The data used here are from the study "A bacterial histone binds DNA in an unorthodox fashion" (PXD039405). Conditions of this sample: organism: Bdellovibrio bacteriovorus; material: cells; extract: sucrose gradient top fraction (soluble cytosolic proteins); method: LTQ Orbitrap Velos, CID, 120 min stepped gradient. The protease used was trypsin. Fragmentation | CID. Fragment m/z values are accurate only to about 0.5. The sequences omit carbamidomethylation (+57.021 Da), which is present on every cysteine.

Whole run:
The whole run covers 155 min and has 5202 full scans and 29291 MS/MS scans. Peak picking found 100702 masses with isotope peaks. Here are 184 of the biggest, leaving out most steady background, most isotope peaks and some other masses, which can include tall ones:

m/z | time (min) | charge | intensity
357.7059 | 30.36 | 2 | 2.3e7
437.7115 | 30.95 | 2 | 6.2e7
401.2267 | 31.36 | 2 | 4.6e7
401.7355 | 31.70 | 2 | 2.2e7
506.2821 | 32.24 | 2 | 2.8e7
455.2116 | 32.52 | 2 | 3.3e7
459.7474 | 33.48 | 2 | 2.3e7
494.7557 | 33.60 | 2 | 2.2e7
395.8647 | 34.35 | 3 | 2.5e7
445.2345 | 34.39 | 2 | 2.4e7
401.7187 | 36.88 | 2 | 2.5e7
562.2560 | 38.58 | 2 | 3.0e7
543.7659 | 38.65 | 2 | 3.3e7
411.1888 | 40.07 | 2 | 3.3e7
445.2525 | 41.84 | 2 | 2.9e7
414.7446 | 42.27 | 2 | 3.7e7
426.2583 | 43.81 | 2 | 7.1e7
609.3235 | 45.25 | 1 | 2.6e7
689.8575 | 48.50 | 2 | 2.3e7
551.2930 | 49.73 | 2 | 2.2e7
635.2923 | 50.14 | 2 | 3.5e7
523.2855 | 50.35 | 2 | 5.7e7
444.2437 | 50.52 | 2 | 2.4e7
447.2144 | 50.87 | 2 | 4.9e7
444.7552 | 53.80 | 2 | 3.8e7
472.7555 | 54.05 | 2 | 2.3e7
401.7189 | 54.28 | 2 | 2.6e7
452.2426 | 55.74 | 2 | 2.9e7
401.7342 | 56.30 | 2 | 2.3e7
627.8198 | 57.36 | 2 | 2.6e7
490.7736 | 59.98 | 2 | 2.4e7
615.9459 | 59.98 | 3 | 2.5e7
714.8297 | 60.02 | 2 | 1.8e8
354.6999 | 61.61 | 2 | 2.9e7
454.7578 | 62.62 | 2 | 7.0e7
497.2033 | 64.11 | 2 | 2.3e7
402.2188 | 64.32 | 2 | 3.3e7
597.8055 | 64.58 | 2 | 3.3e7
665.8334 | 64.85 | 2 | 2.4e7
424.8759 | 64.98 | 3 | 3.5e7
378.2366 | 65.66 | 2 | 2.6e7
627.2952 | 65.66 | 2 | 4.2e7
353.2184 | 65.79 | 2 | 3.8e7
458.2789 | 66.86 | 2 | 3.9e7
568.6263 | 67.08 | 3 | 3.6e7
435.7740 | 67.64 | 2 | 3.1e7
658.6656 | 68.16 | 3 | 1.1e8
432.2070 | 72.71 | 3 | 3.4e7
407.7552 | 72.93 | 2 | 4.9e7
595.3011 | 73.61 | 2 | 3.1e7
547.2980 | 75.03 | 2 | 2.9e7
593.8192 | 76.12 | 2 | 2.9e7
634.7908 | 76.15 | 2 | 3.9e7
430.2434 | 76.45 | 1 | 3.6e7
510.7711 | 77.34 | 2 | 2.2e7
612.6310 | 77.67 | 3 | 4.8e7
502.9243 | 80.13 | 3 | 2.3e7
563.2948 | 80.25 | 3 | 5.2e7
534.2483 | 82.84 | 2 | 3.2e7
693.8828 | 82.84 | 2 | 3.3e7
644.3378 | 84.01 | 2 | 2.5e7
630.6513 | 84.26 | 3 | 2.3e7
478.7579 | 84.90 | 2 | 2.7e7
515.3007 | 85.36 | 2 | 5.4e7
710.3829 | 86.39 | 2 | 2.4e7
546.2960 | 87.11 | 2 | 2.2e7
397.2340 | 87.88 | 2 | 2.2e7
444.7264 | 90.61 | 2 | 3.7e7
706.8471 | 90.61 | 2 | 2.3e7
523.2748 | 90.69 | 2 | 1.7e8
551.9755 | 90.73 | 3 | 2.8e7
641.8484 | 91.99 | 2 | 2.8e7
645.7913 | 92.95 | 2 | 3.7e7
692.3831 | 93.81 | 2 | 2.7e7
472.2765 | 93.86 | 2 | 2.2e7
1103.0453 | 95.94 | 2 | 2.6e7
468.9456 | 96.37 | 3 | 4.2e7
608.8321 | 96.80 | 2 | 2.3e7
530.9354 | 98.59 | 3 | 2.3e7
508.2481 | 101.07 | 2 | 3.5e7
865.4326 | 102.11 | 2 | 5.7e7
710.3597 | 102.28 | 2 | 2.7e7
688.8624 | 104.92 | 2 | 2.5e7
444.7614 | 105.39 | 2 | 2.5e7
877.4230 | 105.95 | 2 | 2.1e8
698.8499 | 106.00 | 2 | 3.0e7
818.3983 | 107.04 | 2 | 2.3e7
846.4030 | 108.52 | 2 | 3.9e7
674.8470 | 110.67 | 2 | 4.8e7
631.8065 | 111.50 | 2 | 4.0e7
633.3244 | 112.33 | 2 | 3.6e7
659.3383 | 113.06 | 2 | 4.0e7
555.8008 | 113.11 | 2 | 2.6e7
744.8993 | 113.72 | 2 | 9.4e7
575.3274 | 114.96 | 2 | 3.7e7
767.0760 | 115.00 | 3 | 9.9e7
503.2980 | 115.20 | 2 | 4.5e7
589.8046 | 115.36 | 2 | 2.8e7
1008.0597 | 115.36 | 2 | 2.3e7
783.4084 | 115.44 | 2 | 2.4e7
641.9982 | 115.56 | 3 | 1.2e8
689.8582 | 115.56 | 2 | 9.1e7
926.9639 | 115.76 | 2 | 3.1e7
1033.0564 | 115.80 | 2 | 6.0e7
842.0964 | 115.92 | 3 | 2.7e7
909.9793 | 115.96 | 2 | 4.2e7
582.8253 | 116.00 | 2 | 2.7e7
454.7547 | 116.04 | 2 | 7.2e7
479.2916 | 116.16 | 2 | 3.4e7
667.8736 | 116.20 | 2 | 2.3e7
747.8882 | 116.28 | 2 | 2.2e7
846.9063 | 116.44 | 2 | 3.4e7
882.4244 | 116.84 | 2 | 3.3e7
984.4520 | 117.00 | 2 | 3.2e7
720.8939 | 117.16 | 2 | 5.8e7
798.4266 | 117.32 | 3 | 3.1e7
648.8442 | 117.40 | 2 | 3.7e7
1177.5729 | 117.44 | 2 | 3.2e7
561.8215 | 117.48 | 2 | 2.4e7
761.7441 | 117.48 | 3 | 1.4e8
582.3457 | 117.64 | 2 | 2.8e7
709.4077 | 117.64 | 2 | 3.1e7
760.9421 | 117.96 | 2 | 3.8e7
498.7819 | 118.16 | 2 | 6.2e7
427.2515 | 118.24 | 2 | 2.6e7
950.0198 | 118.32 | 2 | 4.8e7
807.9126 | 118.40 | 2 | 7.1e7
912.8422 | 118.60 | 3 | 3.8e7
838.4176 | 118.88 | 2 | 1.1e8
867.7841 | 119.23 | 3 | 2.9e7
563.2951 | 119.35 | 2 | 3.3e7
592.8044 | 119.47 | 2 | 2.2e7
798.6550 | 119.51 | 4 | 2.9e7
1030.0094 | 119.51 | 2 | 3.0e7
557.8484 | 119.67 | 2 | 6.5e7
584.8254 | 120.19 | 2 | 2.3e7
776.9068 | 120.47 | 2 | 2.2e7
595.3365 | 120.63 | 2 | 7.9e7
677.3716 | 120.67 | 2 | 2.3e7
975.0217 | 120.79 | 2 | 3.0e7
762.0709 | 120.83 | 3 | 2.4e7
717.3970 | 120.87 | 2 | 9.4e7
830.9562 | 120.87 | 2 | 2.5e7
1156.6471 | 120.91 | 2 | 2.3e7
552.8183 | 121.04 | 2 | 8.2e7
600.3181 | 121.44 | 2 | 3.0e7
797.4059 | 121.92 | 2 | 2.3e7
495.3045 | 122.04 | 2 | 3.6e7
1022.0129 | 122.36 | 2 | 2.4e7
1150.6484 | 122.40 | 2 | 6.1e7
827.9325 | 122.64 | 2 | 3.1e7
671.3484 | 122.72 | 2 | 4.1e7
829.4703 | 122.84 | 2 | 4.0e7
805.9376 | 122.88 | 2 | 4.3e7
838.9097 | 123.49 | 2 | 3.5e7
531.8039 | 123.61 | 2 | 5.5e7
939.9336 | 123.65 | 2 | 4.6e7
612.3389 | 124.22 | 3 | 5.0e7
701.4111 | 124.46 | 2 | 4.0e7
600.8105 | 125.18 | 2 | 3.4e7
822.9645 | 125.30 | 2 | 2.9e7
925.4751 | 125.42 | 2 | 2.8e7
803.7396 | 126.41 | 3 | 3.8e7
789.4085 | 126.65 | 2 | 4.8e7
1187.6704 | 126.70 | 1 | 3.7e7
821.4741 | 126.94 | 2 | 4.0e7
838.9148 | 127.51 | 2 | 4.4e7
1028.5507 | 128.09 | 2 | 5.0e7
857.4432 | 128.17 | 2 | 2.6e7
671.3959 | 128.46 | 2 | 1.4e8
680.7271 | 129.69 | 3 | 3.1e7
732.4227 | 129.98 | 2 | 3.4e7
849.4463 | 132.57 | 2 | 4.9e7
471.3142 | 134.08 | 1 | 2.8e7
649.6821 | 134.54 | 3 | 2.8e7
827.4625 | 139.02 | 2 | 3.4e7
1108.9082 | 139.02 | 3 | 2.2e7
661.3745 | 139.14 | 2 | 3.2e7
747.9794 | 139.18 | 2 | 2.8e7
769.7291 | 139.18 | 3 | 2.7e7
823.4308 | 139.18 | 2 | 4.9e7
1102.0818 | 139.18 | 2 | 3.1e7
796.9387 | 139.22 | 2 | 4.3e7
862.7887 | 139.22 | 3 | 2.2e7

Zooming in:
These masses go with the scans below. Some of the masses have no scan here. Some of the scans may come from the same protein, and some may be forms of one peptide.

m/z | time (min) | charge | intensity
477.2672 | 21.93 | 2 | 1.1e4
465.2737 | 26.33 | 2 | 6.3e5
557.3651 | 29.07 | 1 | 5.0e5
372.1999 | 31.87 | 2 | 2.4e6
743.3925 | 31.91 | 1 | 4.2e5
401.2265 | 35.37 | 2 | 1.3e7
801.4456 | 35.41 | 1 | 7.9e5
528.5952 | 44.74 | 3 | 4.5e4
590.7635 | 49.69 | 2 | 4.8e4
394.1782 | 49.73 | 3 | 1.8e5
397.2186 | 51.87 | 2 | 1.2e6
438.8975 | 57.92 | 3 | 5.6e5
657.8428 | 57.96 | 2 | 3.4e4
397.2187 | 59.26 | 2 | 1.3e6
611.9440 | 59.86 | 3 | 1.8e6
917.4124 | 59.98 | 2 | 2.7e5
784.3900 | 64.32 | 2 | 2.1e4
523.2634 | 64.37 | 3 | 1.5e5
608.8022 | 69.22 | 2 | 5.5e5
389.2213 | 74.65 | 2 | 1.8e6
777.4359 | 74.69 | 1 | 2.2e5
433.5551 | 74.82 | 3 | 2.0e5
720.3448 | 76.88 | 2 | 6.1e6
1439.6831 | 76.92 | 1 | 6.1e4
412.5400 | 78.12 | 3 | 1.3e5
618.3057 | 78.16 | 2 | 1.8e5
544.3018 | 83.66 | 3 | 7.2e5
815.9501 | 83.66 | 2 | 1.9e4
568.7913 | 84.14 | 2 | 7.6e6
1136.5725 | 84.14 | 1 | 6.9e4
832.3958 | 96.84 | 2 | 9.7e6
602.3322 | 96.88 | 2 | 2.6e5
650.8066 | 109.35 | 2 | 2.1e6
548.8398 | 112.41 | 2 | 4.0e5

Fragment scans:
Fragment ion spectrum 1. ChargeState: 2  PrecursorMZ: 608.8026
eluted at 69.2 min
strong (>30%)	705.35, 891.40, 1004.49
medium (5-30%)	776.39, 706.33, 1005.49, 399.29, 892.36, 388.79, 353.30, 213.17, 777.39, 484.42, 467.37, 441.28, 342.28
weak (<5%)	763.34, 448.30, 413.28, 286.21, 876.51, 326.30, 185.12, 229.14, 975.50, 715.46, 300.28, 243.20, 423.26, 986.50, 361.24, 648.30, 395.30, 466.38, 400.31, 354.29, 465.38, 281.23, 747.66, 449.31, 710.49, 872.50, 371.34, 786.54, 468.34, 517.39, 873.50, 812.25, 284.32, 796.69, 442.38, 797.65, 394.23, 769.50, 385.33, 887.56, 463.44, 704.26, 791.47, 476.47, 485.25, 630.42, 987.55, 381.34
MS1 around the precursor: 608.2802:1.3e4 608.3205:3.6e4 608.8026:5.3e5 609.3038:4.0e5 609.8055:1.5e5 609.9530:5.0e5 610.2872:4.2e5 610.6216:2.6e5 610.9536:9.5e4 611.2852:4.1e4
Best candidate: VLLDAPCSGER
P(correct): 99%
From: NOL1/NOP2/Sun domain family member 4 (Bd1019, Q6MP46)
Marked peaks: a(2) 185.12; b(2) 213.17; y(2)-18 286.21; b(3) 326.30; y(6)(2+) 353.30; y(3) 361.24; y(7)(2+) 388.79; a(4) 413.28; b(4)-18 423.26; b(4) 441.28; b(4) M+1 442.38; y(4) 448.30; y(4) M+1 449.31; a(5) 484.42; y(6) 705.35; y(6) M+1 706.33; y(7) 776.39; y(7) M+1 777.39; y(8) 891.40; y(8) M+1 892.36; y(9)-18 986.50; y(9) 1004.49; y(9) M+1 1005.49

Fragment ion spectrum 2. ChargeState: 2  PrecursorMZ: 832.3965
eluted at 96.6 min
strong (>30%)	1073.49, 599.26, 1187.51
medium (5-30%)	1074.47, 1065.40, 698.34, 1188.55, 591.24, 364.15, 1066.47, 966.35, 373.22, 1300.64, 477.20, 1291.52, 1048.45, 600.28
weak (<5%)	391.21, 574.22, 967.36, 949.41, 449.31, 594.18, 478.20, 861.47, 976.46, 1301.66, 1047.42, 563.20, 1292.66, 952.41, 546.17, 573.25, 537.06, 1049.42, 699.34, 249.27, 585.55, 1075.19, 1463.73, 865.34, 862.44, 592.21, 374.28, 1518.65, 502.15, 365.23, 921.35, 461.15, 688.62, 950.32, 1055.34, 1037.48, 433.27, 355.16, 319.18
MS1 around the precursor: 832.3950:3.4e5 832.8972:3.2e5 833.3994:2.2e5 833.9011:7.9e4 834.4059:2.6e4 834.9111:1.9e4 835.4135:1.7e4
Best candidate: AEYINPDYVPEPEK
P(correct): 99%
From: Citrate synthase (cit, Q6MK98)
Marked peaks: b(3) 364.15; b(3) M+1 365.23; y(3) 373.22; y(3) M+1 374.28; a(4) 449.31; b(4) 477.20; a(5) 563.20; b(5)-18 573.25; b(5)-17 574.22; b(5) 591.24; b(5) M+1 592.21; y(10)(2+) 594.18; y(5) 599.26; y(5) M+1 600.28; y(6) 698.34; y(6) M+1 699.34; y(7) 861.47; y(7) M+1 862.44; b(8)-17 949.41; b(8)-17 M+1 950.32; b(8) 966.35; b(8) M+1 967.36; y(8) 976.46; b(9)-18 1047.42; b(9)-17 1048.45; b(9)-17 M+1 1049.42; b(9) 1065.40; b(9) M+1 1066.47; y(9) 1073.49; y(9) M+1 1074.47; y(10) 1187.51; y(10) M+1 1188.55; b(11) 1291.52; b(11) M+1 1292.66; y(11) 1300.64; y(11) M+1 1301.66

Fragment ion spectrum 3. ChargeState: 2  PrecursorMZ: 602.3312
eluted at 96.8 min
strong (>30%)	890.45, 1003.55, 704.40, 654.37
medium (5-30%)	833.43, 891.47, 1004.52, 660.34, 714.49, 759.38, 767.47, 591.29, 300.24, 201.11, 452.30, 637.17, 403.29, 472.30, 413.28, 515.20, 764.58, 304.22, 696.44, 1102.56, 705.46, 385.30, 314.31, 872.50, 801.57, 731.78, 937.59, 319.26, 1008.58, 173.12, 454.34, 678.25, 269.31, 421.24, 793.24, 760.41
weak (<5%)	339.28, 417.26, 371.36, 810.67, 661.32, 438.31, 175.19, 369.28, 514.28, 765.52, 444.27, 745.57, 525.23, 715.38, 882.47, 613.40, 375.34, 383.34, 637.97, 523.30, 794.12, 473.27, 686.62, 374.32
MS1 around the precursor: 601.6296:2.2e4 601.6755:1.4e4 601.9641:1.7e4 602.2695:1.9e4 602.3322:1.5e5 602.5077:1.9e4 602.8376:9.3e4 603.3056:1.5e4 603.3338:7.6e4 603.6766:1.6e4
Best candidate: TVIGEITSVER
P(correct): 99%
From: Uncharacterized protein (Bd2162, Q6ML58)
Marked peaks: a(2) 173.12; y(1) 175.19; b(2) 201.11; y(2) 304.22; b(3) 314.31; b(4) 371.36; y(3)-18 385.30; y(3) 403.29; y(7)(2+) 417.26; a(5) or y(4)-18 472.30; y(5) 591.29; b(6) 613.40; b(7)-18 696.44; y(6) 704.40; y(6) M+1 705.46; b(7) 714.49; b(7) M+1 715.38; b(8) 801.57; y(7) 833.43; b(9)-18 882.47; y(8) 890.45; y(8) M+1 891.47; y(9) 1003.55; y(9) M+1 1004.52; y(10) 1102.56

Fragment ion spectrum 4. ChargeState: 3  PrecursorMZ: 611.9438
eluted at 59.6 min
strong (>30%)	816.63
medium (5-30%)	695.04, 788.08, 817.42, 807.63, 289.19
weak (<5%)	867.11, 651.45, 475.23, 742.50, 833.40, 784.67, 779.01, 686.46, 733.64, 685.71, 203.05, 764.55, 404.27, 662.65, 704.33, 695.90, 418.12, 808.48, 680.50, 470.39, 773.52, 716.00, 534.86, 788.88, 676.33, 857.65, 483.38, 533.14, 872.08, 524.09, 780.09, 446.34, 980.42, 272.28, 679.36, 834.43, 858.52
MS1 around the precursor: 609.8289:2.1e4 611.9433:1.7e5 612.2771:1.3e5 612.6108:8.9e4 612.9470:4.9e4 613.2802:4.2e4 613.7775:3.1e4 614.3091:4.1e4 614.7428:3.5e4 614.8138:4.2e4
Best candidate: TTGWSAHIM[+15.9949]EQTADNR
P(correct): 99%
From: Citrate synthase (cit, Q6MK98)
Marked peaks: b(2) 203.05; y(2) 289.19; y(3) 404.27; y(4) 475.23; y(11)(2+) 651.45; y(12)(2+) 695.04; b(14)-18(2+) 764.55; y(13)-18(2+) 779.01; y(13)(2+) 788.08; y(14)(2+) 816.63; y(7) 833.40; y(7) M+1 834.43; y(15)(2+) 867.11; y(8) 980.42

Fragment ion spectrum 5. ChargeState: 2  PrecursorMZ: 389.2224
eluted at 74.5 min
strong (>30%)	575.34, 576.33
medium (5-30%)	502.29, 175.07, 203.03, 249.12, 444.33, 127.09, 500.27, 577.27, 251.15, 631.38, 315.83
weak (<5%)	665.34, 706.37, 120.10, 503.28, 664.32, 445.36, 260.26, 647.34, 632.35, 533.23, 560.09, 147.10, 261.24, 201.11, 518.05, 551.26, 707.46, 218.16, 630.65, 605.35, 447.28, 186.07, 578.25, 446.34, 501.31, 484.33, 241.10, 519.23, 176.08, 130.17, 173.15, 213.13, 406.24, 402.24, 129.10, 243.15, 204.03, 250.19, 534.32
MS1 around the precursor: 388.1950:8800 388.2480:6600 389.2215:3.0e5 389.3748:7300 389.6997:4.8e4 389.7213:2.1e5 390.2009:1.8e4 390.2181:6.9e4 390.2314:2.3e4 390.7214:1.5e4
Best candidate: AMMLLAK
P(correct): 99%
From: Citrate synthase (cit, Q6MK98)
Marked peaks: y(1) 147.10; a(2) 175.07; y(2)-17 201.11; b(2) 203.03; y(4) 444.33; y(4) M+1 445.36; y(5) 575.34; y(5) M+1 576.33; b(6) 631.38; b(6) M+1 632.35; y(6) 706.37; y(6) M+1 707.46

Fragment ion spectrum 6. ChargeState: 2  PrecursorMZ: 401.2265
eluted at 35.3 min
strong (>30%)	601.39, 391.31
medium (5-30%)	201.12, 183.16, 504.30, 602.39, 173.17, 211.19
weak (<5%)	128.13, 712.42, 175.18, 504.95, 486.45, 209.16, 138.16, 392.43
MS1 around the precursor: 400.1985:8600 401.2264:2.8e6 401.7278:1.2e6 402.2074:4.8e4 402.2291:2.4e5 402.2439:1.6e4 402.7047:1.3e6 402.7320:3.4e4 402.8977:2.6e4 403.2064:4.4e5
Best candidate: VTPISER
P(correct): 95%
From: Citrate synthase (cit, Q6MK98)
Marked peaks: a(2) 173.17; y(1) 175.18; b(2)-18 183.16; b(2) 201.12; y(3) 391.31; y(3) M+1 392.43; y(4) 504.30; y(5) 601.39; y(5) M+1 602.39

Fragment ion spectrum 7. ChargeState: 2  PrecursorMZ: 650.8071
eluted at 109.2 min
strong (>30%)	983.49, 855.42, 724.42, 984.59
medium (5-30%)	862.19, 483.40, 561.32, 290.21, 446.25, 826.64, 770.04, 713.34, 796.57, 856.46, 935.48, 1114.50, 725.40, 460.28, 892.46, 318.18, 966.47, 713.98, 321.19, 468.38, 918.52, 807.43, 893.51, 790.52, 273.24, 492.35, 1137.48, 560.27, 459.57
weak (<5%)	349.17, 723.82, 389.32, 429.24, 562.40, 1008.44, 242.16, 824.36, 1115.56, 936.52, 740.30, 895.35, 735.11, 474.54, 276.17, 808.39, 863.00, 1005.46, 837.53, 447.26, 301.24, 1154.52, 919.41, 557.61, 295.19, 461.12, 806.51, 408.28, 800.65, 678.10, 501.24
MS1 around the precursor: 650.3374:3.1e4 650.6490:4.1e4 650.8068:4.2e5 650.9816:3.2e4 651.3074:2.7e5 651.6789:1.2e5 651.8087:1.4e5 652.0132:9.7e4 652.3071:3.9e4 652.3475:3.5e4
Best candidate: WMQMYTALEK
P(correct): 99%
From: Citrate synthase (cit, Q6MK98)
Marked peaks: y(2) 276.17; a(2) 290.21; b(2) 318.18; y(3) 389.32; b(3)-17 429.24; b(3) 446.25; b(3) M+1 447.26; y(4) 460.28; y(4) M+1 461.12; y(8)-18(2+) 483.40; y(8)(2+) 492.35; b(4)-17 560.27; y(5) 561.32; y(5) M+1 562.40; y(6) 724.42; y(6) M+1 725.40; b(5) 740.30; b(6)-17 824.36; y(7) 855.42; y(7) M+1 856.46; b(7)-17 895.35; y(8)-17 966.47; y(8) 983.49; y(8) M+1 984.59; b(8)-17 1008.44; y(9) 1114.50; y(9) M+1 1115.56; b(9)-17 1137.48; b(9) 1154.52

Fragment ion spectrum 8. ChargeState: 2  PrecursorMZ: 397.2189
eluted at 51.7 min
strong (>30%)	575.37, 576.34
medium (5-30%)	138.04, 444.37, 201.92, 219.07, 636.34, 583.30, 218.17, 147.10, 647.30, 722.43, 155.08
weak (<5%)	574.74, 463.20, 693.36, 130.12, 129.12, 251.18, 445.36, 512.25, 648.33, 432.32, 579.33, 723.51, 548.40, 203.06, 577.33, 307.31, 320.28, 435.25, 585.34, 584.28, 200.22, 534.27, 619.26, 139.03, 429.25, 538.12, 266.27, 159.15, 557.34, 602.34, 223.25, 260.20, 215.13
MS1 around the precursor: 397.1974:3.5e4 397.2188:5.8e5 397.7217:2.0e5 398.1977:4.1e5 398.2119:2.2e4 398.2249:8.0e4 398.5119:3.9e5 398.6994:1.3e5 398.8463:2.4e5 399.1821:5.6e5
Relative to scan 5, the neutral mass is about 15.99 Da heavier. Recurring here: scan 5's y(1), y(4) and y(5). Moved by the same mass: that scan's b(2) to 219.07, b(6) to 647.30, y(6) to 722.43.
Best candidate: AM[+15.9949]MLLAK
P(correct): 99%
From: Citrate synthase (cit, Q6MK98)
Marked peaks: y(1)-18 129.12; y(1)-17 130.12; y(1) 147.10; y(2) 218.17; b(2) 219.07; y(4) 444.37; y(4) M+1 445.36; b(4) 463.20; y(5) 575.37; b(6) 647.30; b(6) M+1 648.33; y(6) 722.43; y(6) M+1 723.51

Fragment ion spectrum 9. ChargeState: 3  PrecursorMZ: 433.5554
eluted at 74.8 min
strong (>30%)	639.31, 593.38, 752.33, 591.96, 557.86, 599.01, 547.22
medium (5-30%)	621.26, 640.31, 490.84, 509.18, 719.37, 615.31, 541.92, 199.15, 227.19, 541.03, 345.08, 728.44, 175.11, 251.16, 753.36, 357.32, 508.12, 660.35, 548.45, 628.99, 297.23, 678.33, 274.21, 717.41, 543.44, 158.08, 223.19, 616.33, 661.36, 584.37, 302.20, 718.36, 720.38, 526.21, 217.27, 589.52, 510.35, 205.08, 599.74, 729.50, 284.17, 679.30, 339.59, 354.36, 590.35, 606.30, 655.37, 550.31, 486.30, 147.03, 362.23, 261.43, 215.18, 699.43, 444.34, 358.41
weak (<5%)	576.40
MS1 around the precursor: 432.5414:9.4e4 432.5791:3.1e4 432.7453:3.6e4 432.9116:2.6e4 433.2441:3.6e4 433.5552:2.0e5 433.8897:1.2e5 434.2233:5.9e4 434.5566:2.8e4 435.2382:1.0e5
Best candidate: IADHIAMLDSGR
P(correct): 99%
From: ABC-type organic solvent transport system ATP-binding protein (Bd3121, Q6MIN2)
Marked peaks: y(1)-17 158.08; y(1) 175.11; y(5)(2+) 274.21; y(6)(2+) 339.59; b(9)(2+) 490.84; y(5) 547.22; b(5) 550.31; y(10)(2+) 557.86; y(11)(2+) 593.38; b(6) 621.26; y(6) 678.33; y(6) M+1 679.30; b(7) 752.33; b(7) M+1 753.36

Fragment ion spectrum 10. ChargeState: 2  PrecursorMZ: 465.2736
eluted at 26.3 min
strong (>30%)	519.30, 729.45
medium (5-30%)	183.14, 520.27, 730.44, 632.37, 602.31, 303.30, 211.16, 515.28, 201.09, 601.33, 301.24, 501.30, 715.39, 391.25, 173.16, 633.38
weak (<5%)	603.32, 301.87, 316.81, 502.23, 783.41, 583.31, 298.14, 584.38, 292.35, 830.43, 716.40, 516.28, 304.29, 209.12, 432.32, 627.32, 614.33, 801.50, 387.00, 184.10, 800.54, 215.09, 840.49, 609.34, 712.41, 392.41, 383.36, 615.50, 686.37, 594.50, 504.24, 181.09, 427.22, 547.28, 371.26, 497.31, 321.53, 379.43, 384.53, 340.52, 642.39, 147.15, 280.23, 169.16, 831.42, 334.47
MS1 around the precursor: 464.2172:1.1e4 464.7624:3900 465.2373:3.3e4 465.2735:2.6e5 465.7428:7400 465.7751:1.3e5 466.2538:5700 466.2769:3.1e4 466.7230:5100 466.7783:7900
Relative to scan 6, this peptide measures about 128.09 Da heavier. Shared peaks include that scan's b(2). Moved by the same mass: that scan's y(1) to 303.30 (y(2) here), y(3) to 519.30 (y(4) here), y(4) to 632.37 (y(5) here), y(5) to 729.45 (y(6) here).
Best candidate: VTPISERK
P(correct): 99%
From: Citrate synthase (cit, Q6MK98)
Marked peaks: a(2) 173.16; b(2)-18 183.14; b(2) 201.09; b(3) 298.14; y(2) 303.30; y(5)(2+) 316.81; y(3) 432.32; y(4)-18 501.30; y(4) 519.30; y(4) M+1 520.27; y(5)-18 614.33; b(6) 627.32; y(5) 632.37; y(5) M+1 633.38; y(6) 729.45; y(6) M+1 730.44; b(7) 783.41; y(7) 830.43; y(7) M+1 831.42

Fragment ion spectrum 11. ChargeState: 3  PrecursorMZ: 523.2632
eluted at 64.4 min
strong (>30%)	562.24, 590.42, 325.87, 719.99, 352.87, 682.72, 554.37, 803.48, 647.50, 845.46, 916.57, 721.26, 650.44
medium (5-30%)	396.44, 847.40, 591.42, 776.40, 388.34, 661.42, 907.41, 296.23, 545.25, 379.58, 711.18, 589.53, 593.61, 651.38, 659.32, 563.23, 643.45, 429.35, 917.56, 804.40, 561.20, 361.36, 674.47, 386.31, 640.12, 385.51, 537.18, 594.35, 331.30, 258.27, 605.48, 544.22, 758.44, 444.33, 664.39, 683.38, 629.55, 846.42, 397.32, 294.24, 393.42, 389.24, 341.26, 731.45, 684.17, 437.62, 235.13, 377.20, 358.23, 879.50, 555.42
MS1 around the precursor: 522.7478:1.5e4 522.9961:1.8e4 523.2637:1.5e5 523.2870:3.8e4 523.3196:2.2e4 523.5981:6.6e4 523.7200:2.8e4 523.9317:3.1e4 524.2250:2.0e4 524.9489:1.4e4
Best candidate: KYAQVMADVTGEQK
P(correct): 99%
From: Citrate synthase (cit, Q6MK98)
Marked peaks: y(6)(2+) 331.30; b(6)(2+) 361.36; y(5)-18 544.22; y(5)-17 or b(10)-18(2+) 545.25; b(10)(2+) 554.37; y(5) 562.24; y(5) M+1 563.23; b(5) 590.42; b(5) M+1 591.42; b(12)(2+) 647.50; y(6) 661.42; b(6) 721.26; y(7) 776.40; y(8) 847.40; b(8) 907.41

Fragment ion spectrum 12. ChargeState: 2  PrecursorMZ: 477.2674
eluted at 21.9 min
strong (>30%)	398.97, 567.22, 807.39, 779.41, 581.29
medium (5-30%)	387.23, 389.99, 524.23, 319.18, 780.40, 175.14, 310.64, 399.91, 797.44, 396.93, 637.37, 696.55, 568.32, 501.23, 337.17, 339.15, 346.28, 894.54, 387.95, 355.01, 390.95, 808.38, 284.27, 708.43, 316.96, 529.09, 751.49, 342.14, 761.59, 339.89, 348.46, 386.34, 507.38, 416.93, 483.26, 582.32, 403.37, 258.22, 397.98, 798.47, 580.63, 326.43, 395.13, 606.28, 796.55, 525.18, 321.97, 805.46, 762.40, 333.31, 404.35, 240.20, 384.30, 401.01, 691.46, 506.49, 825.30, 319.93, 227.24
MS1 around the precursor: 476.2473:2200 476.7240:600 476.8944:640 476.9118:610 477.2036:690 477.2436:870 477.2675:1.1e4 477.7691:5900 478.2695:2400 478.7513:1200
Best candidate: RTEHLAAR
P(correct): 99%
From: NOL1/NOP2/Sun domain family member 4 (Bd1019, Q6MP46)
Marked peaks: y(1) 175.14; b(2)-18 240.20; b(2) 258.22; y(5)(2+) 284.27; b(3) 387.23; y(7)(2+) 398.97; b(4) 524.23; b(4) M+1 525.18; y(5) 567.22; y(5) M+1 568.32; b(5) 637.37; b(6) 708.43; b(7) 779.41; y(7) 797.44; y(7) M+1 798.47

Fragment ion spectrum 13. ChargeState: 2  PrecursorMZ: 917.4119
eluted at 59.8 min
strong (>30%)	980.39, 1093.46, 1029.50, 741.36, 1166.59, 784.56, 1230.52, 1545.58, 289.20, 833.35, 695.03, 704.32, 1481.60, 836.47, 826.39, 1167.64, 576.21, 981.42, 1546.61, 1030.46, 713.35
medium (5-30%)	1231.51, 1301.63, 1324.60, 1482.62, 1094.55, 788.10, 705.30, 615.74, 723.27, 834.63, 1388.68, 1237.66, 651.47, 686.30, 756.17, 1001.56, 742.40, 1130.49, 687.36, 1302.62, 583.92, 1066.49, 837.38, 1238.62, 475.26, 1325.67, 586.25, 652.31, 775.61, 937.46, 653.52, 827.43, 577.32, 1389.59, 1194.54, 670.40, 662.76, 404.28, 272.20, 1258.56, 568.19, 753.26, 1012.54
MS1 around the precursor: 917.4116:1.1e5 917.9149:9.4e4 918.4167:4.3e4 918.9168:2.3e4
Same neutral mass as scan 4, in a different charge state and at about the same time. The peaks in common include that scan's y(2), y(3), y(4), y(7), y(8), y(11)(2+), y(12)(2+) and y(13)(2+).
Best candidate: TTGWSAHIM[+15.9949]EQTADNR
P(correct): 99%
From: Citrate synthase (cit, Q6MK98)
Marked peaks: y(2)-17 272.20; y(2) 289.20; y(3) 404.28; y(4) 475.26; y(5) 576.21; y(5) M+1 577.32; b(6)-18 586.25; y(10)(2+) 615.74; y(11)(2+) 651.47; y(6)-18 686.30; y(12)(2+) 695.03; y(6) 704.32; y(6) M+1 705.30; a(7) 713.35; b(7)-18 723.27; b(7) 741.36; b(7) M+1 742.40; y(13)(2+) 788.10; y(7) 833.35; b(8)-18 836.47; b(8)-18 M+1 837.38; y(8) 980.39; y(8) M+1 981.42; b(9) 1001.56; y(9) 1093.46; y(9) M+1 1094.55; b(10) 1130.49; y(10) 1230.52; y(10) M+1 1231.51; b(11) 1258.56; y(11) 1301.63; y(11) M+1 1302.62; y(12) 1388.68; y(12) M+1 1389.59; b(14) 1545.58; b(14) M+1 1546.61

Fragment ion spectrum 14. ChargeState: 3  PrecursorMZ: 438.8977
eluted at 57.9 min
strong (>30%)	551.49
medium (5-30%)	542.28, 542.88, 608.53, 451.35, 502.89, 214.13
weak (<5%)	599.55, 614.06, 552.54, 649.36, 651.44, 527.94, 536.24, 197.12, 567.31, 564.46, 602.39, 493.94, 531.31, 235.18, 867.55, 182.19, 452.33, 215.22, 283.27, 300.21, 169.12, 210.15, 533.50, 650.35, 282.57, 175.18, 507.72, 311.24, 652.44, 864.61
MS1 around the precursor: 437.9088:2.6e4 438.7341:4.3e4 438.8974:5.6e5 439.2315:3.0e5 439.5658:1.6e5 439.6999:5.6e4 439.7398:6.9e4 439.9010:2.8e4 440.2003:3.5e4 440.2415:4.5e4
Best candidate: VNPHTN[+0.9840]SLIYR
P(correct): 95%
From: Citrate synthase (cit, Q6MK98)
Marked peaks: b(2)-17 197.12; b(2) 214.13; y(3) 451.35; y(3) M+1 452.33; y(8)(2+) 502.89; y(9)-18(2+) 542.28; y(9)(2+) 551.49; y(4) 564.46; y(10)-18(2+) 599.55; y(10)(2+) 608.53; y(5) 651.44; y(5) M+1 652.44; y(7) 867.55

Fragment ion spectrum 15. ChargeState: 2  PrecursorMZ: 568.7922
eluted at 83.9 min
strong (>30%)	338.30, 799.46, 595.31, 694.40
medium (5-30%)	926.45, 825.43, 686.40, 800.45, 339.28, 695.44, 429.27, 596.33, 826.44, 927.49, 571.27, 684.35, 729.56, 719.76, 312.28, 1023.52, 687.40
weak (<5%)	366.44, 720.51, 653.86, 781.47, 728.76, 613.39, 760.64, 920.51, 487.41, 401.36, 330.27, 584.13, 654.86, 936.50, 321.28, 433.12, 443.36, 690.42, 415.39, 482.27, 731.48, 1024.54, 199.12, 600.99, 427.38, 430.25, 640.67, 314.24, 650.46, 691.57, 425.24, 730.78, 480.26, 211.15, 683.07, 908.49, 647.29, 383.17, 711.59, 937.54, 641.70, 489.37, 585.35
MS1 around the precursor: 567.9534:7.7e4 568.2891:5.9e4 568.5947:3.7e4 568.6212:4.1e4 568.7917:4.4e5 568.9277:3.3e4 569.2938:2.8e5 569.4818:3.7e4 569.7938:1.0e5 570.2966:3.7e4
Best candidate: IPTMVAADYR
P(correct): 99%
From: Citrate synthase (cit, Q6MK98)
Marked peaks: b(2) 211.15; b(3) 312.28; y(2)-17 321.28; y(2) 338.30; b(4)-18 425.24; b(4) 443.36; y(5) 595.31; y(5) M+1 596.33; b(6) 613.39; b(7) 684.35; y(6) 694.40; y(6) M+1 695.44; b(8)-18 781.47; b(8) 799.46; b(8) M+1 800.45; y(7) 825.43; y(7) M+1 826.44; y(8)-18 908.49; y(8) 926.45; y(8) M+1 927.49; y(9) 1023.52; y(9) M+1 1024.54

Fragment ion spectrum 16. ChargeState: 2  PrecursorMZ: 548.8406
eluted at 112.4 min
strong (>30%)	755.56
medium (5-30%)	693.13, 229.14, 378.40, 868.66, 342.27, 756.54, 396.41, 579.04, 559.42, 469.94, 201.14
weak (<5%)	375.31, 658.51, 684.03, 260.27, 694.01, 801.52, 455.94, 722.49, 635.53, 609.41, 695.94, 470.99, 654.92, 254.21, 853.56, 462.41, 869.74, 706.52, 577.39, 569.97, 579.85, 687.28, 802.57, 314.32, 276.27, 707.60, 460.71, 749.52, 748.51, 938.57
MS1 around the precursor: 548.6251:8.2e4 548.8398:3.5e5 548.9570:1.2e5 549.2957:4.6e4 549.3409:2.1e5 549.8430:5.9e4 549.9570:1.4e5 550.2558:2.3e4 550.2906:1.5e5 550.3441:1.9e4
Best candidate: VELPVALVTR
P(correct): 50%
Next best: VEIPVALVTR (prob. 50%)
From: Uncharacterized protein (Bd2162, Q6ML58)
Marked peaks for the leading candidate: a(2) 201.14; b(2) 229.14; y(2) 276.27; b(3) 342.27; y(3) 375.31; y(7)(2+) 378.40; y(5) 559.42; b(6) 609.41; y(6) 658.51; b(7) 722.49; y(7) 755.56; y(7) M+1 756.54; y(8) 868.66; y(8) M+1 869.74

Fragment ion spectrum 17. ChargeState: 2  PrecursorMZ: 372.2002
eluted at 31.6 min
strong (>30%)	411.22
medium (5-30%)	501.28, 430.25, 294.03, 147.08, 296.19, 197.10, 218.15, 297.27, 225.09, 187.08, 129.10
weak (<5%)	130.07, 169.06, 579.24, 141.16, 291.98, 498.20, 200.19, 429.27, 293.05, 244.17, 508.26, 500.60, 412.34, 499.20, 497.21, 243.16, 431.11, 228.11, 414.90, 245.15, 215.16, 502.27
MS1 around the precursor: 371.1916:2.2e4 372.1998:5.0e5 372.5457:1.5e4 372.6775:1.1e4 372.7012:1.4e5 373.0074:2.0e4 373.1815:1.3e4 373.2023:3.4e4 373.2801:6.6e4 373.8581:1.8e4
Best candidate: EIADPAK
P(correct): 98%
From: Citrate synthase (cit, Q6MK98)
Marked peaks: y(1)-18 129.10; y(1) 147.08; y(2)-18 200.19; y(2) 218.15; b(2)-18 225.09; b(3)-18 296.19; b(4)-18 411.22; b(4)-18 M+1 412.34; b(4) 429.27; y(4) 430.25; y(4) M+1 431.11; y(5) 501.28; y(5) M+1 502.27; b(6)-18 579.24

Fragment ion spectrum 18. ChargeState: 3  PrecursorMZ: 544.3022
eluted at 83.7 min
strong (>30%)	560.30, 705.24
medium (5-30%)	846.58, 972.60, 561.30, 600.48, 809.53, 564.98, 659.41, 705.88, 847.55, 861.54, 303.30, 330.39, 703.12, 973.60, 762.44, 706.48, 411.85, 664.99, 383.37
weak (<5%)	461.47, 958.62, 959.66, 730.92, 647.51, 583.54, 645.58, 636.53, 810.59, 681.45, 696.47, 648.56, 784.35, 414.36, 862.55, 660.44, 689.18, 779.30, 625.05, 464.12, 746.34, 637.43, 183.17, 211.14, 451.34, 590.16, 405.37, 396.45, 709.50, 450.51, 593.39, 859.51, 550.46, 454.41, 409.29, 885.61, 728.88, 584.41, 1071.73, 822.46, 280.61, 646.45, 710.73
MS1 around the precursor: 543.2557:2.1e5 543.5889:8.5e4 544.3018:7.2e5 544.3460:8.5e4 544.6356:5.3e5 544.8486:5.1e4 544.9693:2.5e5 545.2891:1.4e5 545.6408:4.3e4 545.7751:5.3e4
Best candidate: IIRPLSEYVGAEQR
P(correct): 99%
From: Citrate synthase (cit, Q6MK98)
Marked peaks: y(2) 303.30; y(6)(2+) 330.39; b(3) 383.37; b(7)(2+) 405.37; y(7)(2+) 411.85; y(5) 560.30; y(5) M+1 561.30; b(10)(2+) 564.98; b(5) 593.39; b(11)(2+) 600.48; y(11)(2+) 625.05; y(6) 659.41; y(6) M+1 660.44; b(12)(2+) 664.99; y(12)(2+) 703.12; b(7) 809.53; b(7) M+1 810.59; y(7) 822.46; b(8) 972.60; b(8) M+1 973.60; b(9) 1071.73

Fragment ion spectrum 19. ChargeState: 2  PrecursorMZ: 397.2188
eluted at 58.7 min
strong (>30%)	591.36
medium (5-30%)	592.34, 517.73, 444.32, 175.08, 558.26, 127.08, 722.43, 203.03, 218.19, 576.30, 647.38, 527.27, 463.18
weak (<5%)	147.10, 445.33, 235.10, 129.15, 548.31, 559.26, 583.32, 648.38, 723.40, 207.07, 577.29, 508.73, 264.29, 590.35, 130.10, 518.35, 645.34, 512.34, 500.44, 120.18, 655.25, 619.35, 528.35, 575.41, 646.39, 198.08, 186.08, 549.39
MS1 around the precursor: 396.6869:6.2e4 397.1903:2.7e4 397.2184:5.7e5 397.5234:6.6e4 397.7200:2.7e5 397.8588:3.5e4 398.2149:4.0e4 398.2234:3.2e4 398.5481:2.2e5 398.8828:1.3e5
Same precursor as scan 8, but 7 min later. A modification may sit on another residue here, which would move the fragments between the two sites. Recurring here: that scan's b(4), b(6), y(1), y(2), y(4) and y(6).
Best candidate: AMM[+15.9949]LLAK
P(correct): 98%
From: Citrate synthase (cit, Q6MK98)
Marked peaks: y(1)-18 129.15; y(1) 147.10; a(2) 175.08; b(2) 203.03; y(2) 218.19; y(4) 444.32; b(4) 463.18; a(5) 548.31; b(5)-18 558.26; b(5)-18 M+1 559.26; b(5) 576.30; b(5) M+1 577.29; y(5) 591.36; y(5) M+1 592.34; b(6) 647.38; b(6) M+1 648.38; y(6) 722.43; y(6) M+1 723.40

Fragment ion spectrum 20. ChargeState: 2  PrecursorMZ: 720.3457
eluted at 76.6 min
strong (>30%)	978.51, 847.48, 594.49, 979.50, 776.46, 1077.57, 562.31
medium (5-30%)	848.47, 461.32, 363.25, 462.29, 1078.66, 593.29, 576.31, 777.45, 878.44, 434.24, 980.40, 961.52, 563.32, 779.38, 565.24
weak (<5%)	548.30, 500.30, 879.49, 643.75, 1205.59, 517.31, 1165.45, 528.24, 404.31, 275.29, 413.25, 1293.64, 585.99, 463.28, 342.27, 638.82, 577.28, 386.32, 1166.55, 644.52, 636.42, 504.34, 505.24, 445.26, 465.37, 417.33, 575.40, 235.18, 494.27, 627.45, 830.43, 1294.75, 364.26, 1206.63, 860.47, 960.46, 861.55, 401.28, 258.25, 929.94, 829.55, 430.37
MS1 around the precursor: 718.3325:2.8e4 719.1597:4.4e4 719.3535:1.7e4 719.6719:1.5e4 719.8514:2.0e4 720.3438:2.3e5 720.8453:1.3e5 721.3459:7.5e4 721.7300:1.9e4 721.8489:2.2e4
Compared with scan 11, this peptide measures about 128.09 Da lighter. Shared peaks include that scan's y(5), y(7) and y(8). Shifted by that mass: scan 11's b(5) to 462.29 (b(4) here), b(6) to 593.29 (b(5) here), b(8) to 779.38 (b(7) here).
Best candidate: YAQVMADVTGEQK
P(correct): 99%
From: Citrate synthase (cit, Q6MK98)
Marked peaks: b(2) 235.18; y(2)-17 258.25; y(2) 275.29; b(3) 363.25; b(3) M+1 364.26; y(3)-18 386.32; y(3) 404.31; a(4) 434.24; b(4)-17 445.26; y(4) 461.32; b(4) 462.29; b(4) M+1 463.28; y(5) 562.31; y(5) M+1 563.32; a(5) 565.24; b(5)-18 575.40; b(5)-17 576.31; b(5)-17 M+1 577.28; b(5) 593.29; y(11)-18(2+) 594.49; y(12)(2+) 638.82; y(7) 776.46; y(7) M+1 777.45; b(7) 779.38; y(8)-18 829.55; y(8)-17 830.43; y(8) 847.48; y(8) M+1 848.47; b(8)-18 860.47; b(8) 878.44; b(8) M+1 879.49; y(9)-18 960.46; y(9) 978.51; y(10) 1077.57; y(10) M+1 1078.66; b(11) 1165.45; b(11) M+1 1166.55; y(11) 1205.59; y(11) M+1 1206.63; b(12) 1293.64; b(12) M+1 1294.75

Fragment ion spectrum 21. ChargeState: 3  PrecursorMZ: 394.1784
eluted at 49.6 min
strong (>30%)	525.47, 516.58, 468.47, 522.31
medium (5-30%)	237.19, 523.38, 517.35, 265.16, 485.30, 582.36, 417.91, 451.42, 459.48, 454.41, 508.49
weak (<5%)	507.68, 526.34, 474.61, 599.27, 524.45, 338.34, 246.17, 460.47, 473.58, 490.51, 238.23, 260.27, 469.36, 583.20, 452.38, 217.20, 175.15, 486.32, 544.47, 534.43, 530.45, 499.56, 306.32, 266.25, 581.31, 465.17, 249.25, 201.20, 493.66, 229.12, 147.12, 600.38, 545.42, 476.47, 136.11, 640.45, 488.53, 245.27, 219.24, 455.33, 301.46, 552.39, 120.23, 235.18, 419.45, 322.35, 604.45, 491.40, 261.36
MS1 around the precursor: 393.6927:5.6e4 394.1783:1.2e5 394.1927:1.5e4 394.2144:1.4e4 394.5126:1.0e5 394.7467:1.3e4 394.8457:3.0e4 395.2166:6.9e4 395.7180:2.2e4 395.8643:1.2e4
Best candidate: MNTDHPFYR
P(correct): 99%
From: NOL1/NOP2/Sun domain family member 4 (Bd1019, Q6MP46)
Marked peaks: y(1) 175.15; b(2) 246.17; y(2) 338.34; y(6)(2+) 417.91; y(7)(2+) 468.47; y(3) 485.30; y(3) M+1 486.32; y(8)(2+) 525.47; y(4) 582.36; y(4) M+1 583.20; b(5) 599.27; b(5) M+1 600.38

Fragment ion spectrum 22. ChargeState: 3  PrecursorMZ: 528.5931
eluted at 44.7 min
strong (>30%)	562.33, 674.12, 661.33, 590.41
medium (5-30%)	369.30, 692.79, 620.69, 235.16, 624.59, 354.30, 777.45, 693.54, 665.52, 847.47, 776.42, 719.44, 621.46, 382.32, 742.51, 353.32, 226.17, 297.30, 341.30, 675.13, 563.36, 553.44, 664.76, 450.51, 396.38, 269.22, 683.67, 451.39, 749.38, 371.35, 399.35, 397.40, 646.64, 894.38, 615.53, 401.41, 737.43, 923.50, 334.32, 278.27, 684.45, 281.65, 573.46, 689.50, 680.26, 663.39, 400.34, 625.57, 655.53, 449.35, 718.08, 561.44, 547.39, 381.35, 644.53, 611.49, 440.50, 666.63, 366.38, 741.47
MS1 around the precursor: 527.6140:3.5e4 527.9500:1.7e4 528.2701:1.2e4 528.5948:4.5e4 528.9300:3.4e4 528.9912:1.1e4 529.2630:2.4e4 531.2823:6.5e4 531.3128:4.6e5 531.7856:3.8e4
Against scan 11, the neutral mass is about 15.99 Da heavier. Shared peaks include scan 11's b(5), y(5), y(6), y(7) and y(8). Shifted by that mass, divided by the ion's charge: scan 11's b(6) to 737.43, b(6)(2+) to 369.30, b(8) to 923.50, b(12)(2+) to 655.53.
Best candidate: KYAQVM[+15.9949]ADVTGEQK
P(correct): 90%
From: Citrate synthase (cit, Q6MK98)
Marked peaks: b(6)(2+) 369.30; y(10)(2+) 547.39; y(5) 562.33; y(5) M+1 563.36; b(5) 590.41; y(11)(2+) 611.49; b(12)(2+) 655.53; y(6) 661.33; b(6) 737.43; y(7) 776.42; y(8) 847.47; b(8) 923.50

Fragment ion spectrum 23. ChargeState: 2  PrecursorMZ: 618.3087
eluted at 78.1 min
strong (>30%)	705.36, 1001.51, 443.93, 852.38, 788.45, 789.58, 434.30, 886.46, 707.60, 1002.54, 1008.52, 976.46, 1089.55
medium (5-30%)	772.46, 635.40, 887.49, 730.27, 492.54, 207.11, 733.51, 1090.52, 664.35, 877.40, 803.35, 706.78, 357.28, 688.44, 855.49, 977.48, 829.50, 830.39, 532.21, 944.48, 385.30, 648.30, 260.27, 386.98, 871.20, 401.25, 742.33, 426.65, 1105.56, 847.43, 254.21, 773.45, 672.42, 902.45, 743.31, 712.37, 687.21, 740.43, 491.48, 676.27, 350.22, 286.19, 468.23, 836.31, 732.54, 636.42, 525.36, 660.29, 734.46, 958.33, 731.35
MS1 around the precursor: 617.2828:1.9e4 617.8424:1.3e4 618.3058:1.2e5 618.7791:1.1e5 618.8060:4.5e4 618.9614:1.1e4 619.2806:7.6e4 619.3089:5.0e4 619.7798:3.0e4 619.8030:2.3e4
Best candidate: SFDGGHEFVLK
P(correct): 99%
From: ABC-type organic solvent transport system ATP-binding protein (Bd3121, Q6MIN2)
Marked peaks: a(2) 207.11; y(2) 260.27; b(3) 350.22; y(6)(2+) 386.98; y(8)(2+) 443.93; y(5) 635.40; y(5) M+1 636.42; b(7)-18 712.37; b(7) 730.27; b(7) M+1 731.35; y(6) 772.46; y(6) M+1 773.45; y(7) 829.50; b(8) 877.40; y(8) 886.46; y(8) M+1 887.49; b(9) 976.46; b(9) M+1 977.48; y(9) 1001.51; y(9) M+1 1002.54; b(10) 1089.55; b(10) M+1 1090.52

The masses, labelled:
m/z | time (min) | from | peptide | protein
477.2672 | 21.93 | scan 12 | RTEHLAAR | NOL1/NOP2/Sun domain family member 4 (Q6MP46)
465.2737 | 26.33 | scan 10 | VTPISERK | cit
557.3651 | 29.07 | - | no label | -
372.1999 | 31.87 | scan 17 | EIADPAK | cit
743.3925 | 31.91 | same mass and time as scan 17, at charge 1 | EIADPAK | cit
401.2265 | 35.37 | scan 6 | VTPISER | cit
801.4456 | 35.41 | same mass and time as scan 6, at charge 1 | VTPISER | cit
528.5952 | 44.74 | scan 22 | KYAQVM[+15.9949]ADVTGEQK | cit
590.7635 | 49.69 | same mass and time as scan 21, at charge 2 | MNTDHPFYR | NOL1/NOP2/Sun domain family member 4 (Q6MP46)
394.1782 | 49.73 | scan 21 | MNTDHPFYR | NOL1/NOP2/Sun domain family member 4 (Q6MP46)
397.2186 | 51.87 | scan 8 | AM[+15.9949]MLLAK | cit
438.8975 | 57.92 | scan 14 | VNPHTN[+0.9840]SLIYR | cit
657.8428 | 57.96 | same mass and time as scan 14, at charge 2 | VNPHTN[+0.9840]SLIYR | cit
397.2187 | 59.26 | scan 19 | AMM[+15.9949]LLAK | cit
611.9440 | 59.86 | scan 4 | TTGWSAHIM[+15.9949]EQTADNR | cit
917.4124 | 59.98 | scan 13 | TTGWSAHIM[+15.9949]EQTADNR | cit
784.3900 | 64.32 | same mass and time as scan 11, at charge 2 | KYAQVMADVTGEQK | cit
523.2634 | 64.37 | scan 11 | KYAQVMADVTGEQK | cit
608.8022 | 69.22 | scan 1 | VLLDAPCSGER | NOL1/NOP2/Sun domain family member 4 (Q6MP46)
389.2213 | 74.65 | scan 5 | AMMLLAK | cit
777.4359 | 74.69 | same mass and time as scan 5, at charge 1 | AMMLLAK | cit
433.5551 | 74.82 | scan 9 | IADHIAMLDSGR | ABC-type organic solvent transport system ATP-binding protein (Q6MIN2)
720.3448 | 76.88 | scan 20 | YAQVMADVTGEQK | cit
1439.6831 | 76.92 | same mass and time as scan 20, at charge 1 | YAQVMADVTGEQK | cit
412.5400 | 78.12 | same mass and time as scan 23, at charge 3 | SFDGGHEFVLK | ABC-type organic solvent transport system ATP-binding protein (Q6MIN2)
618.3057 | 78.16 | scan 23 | SFDGGHEFVLK | ABC-type organic solvent transport system ATP-binding protein (Q6MIN2)
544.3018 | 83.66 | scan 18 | IIRPLSEYVGAEQR | cit
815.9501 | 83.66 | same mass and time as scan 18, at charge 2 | IIRPLSEYVGAEQR | cit
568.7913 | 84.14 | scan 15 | IPTMVAADYR | cit
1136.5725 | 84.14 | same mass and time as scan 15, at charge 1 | IPTMVAADYR | cit
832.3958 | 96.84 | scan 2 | AEYINPDYVPEPEK | cit
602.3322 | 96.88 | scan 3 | TVIGEITSVER | Uncharacterized protein (Q6ML58)
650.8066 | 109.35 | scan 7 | WMQMYTALEK | cit
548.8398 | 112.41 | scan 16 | VELPVALVTR (I or L uncertain) | Uncharacterized protein (Q6ML58)

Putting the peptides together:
- Scans 1, 12 and 21: 3 peptides of NOL1/NOP2/Sun domain family member 4 (Bd1019, Q6MP46). These scans cover residues 1-9, 178-188 and 204-211 of its 296 residues.
- Scans 2, 4, 5, 6, 7, 8, 10, 11, 13, 14, 15, 17, 18, 19, 20 and 22: 12 peptides of Citrate synthase (cit, Q6MK98). These scans cover residues 2-15, 35-45, 136-152, 247-253, 288-311, 350-379 and 381-388 of its 388 residues.
- Scans 3 and 16: 2 peptides of Uncharacterized protein (Bd2162, Q6ML58). These scans cover residues 37-57 of its 131 residues.
- Scans 9 and 23: 2 peptides of ABC-type organic solvent transport system ATP-binding protein (Bd3121, Q6MIN2). These scans cover residues 15-25 and 214-225 of its 254 residues.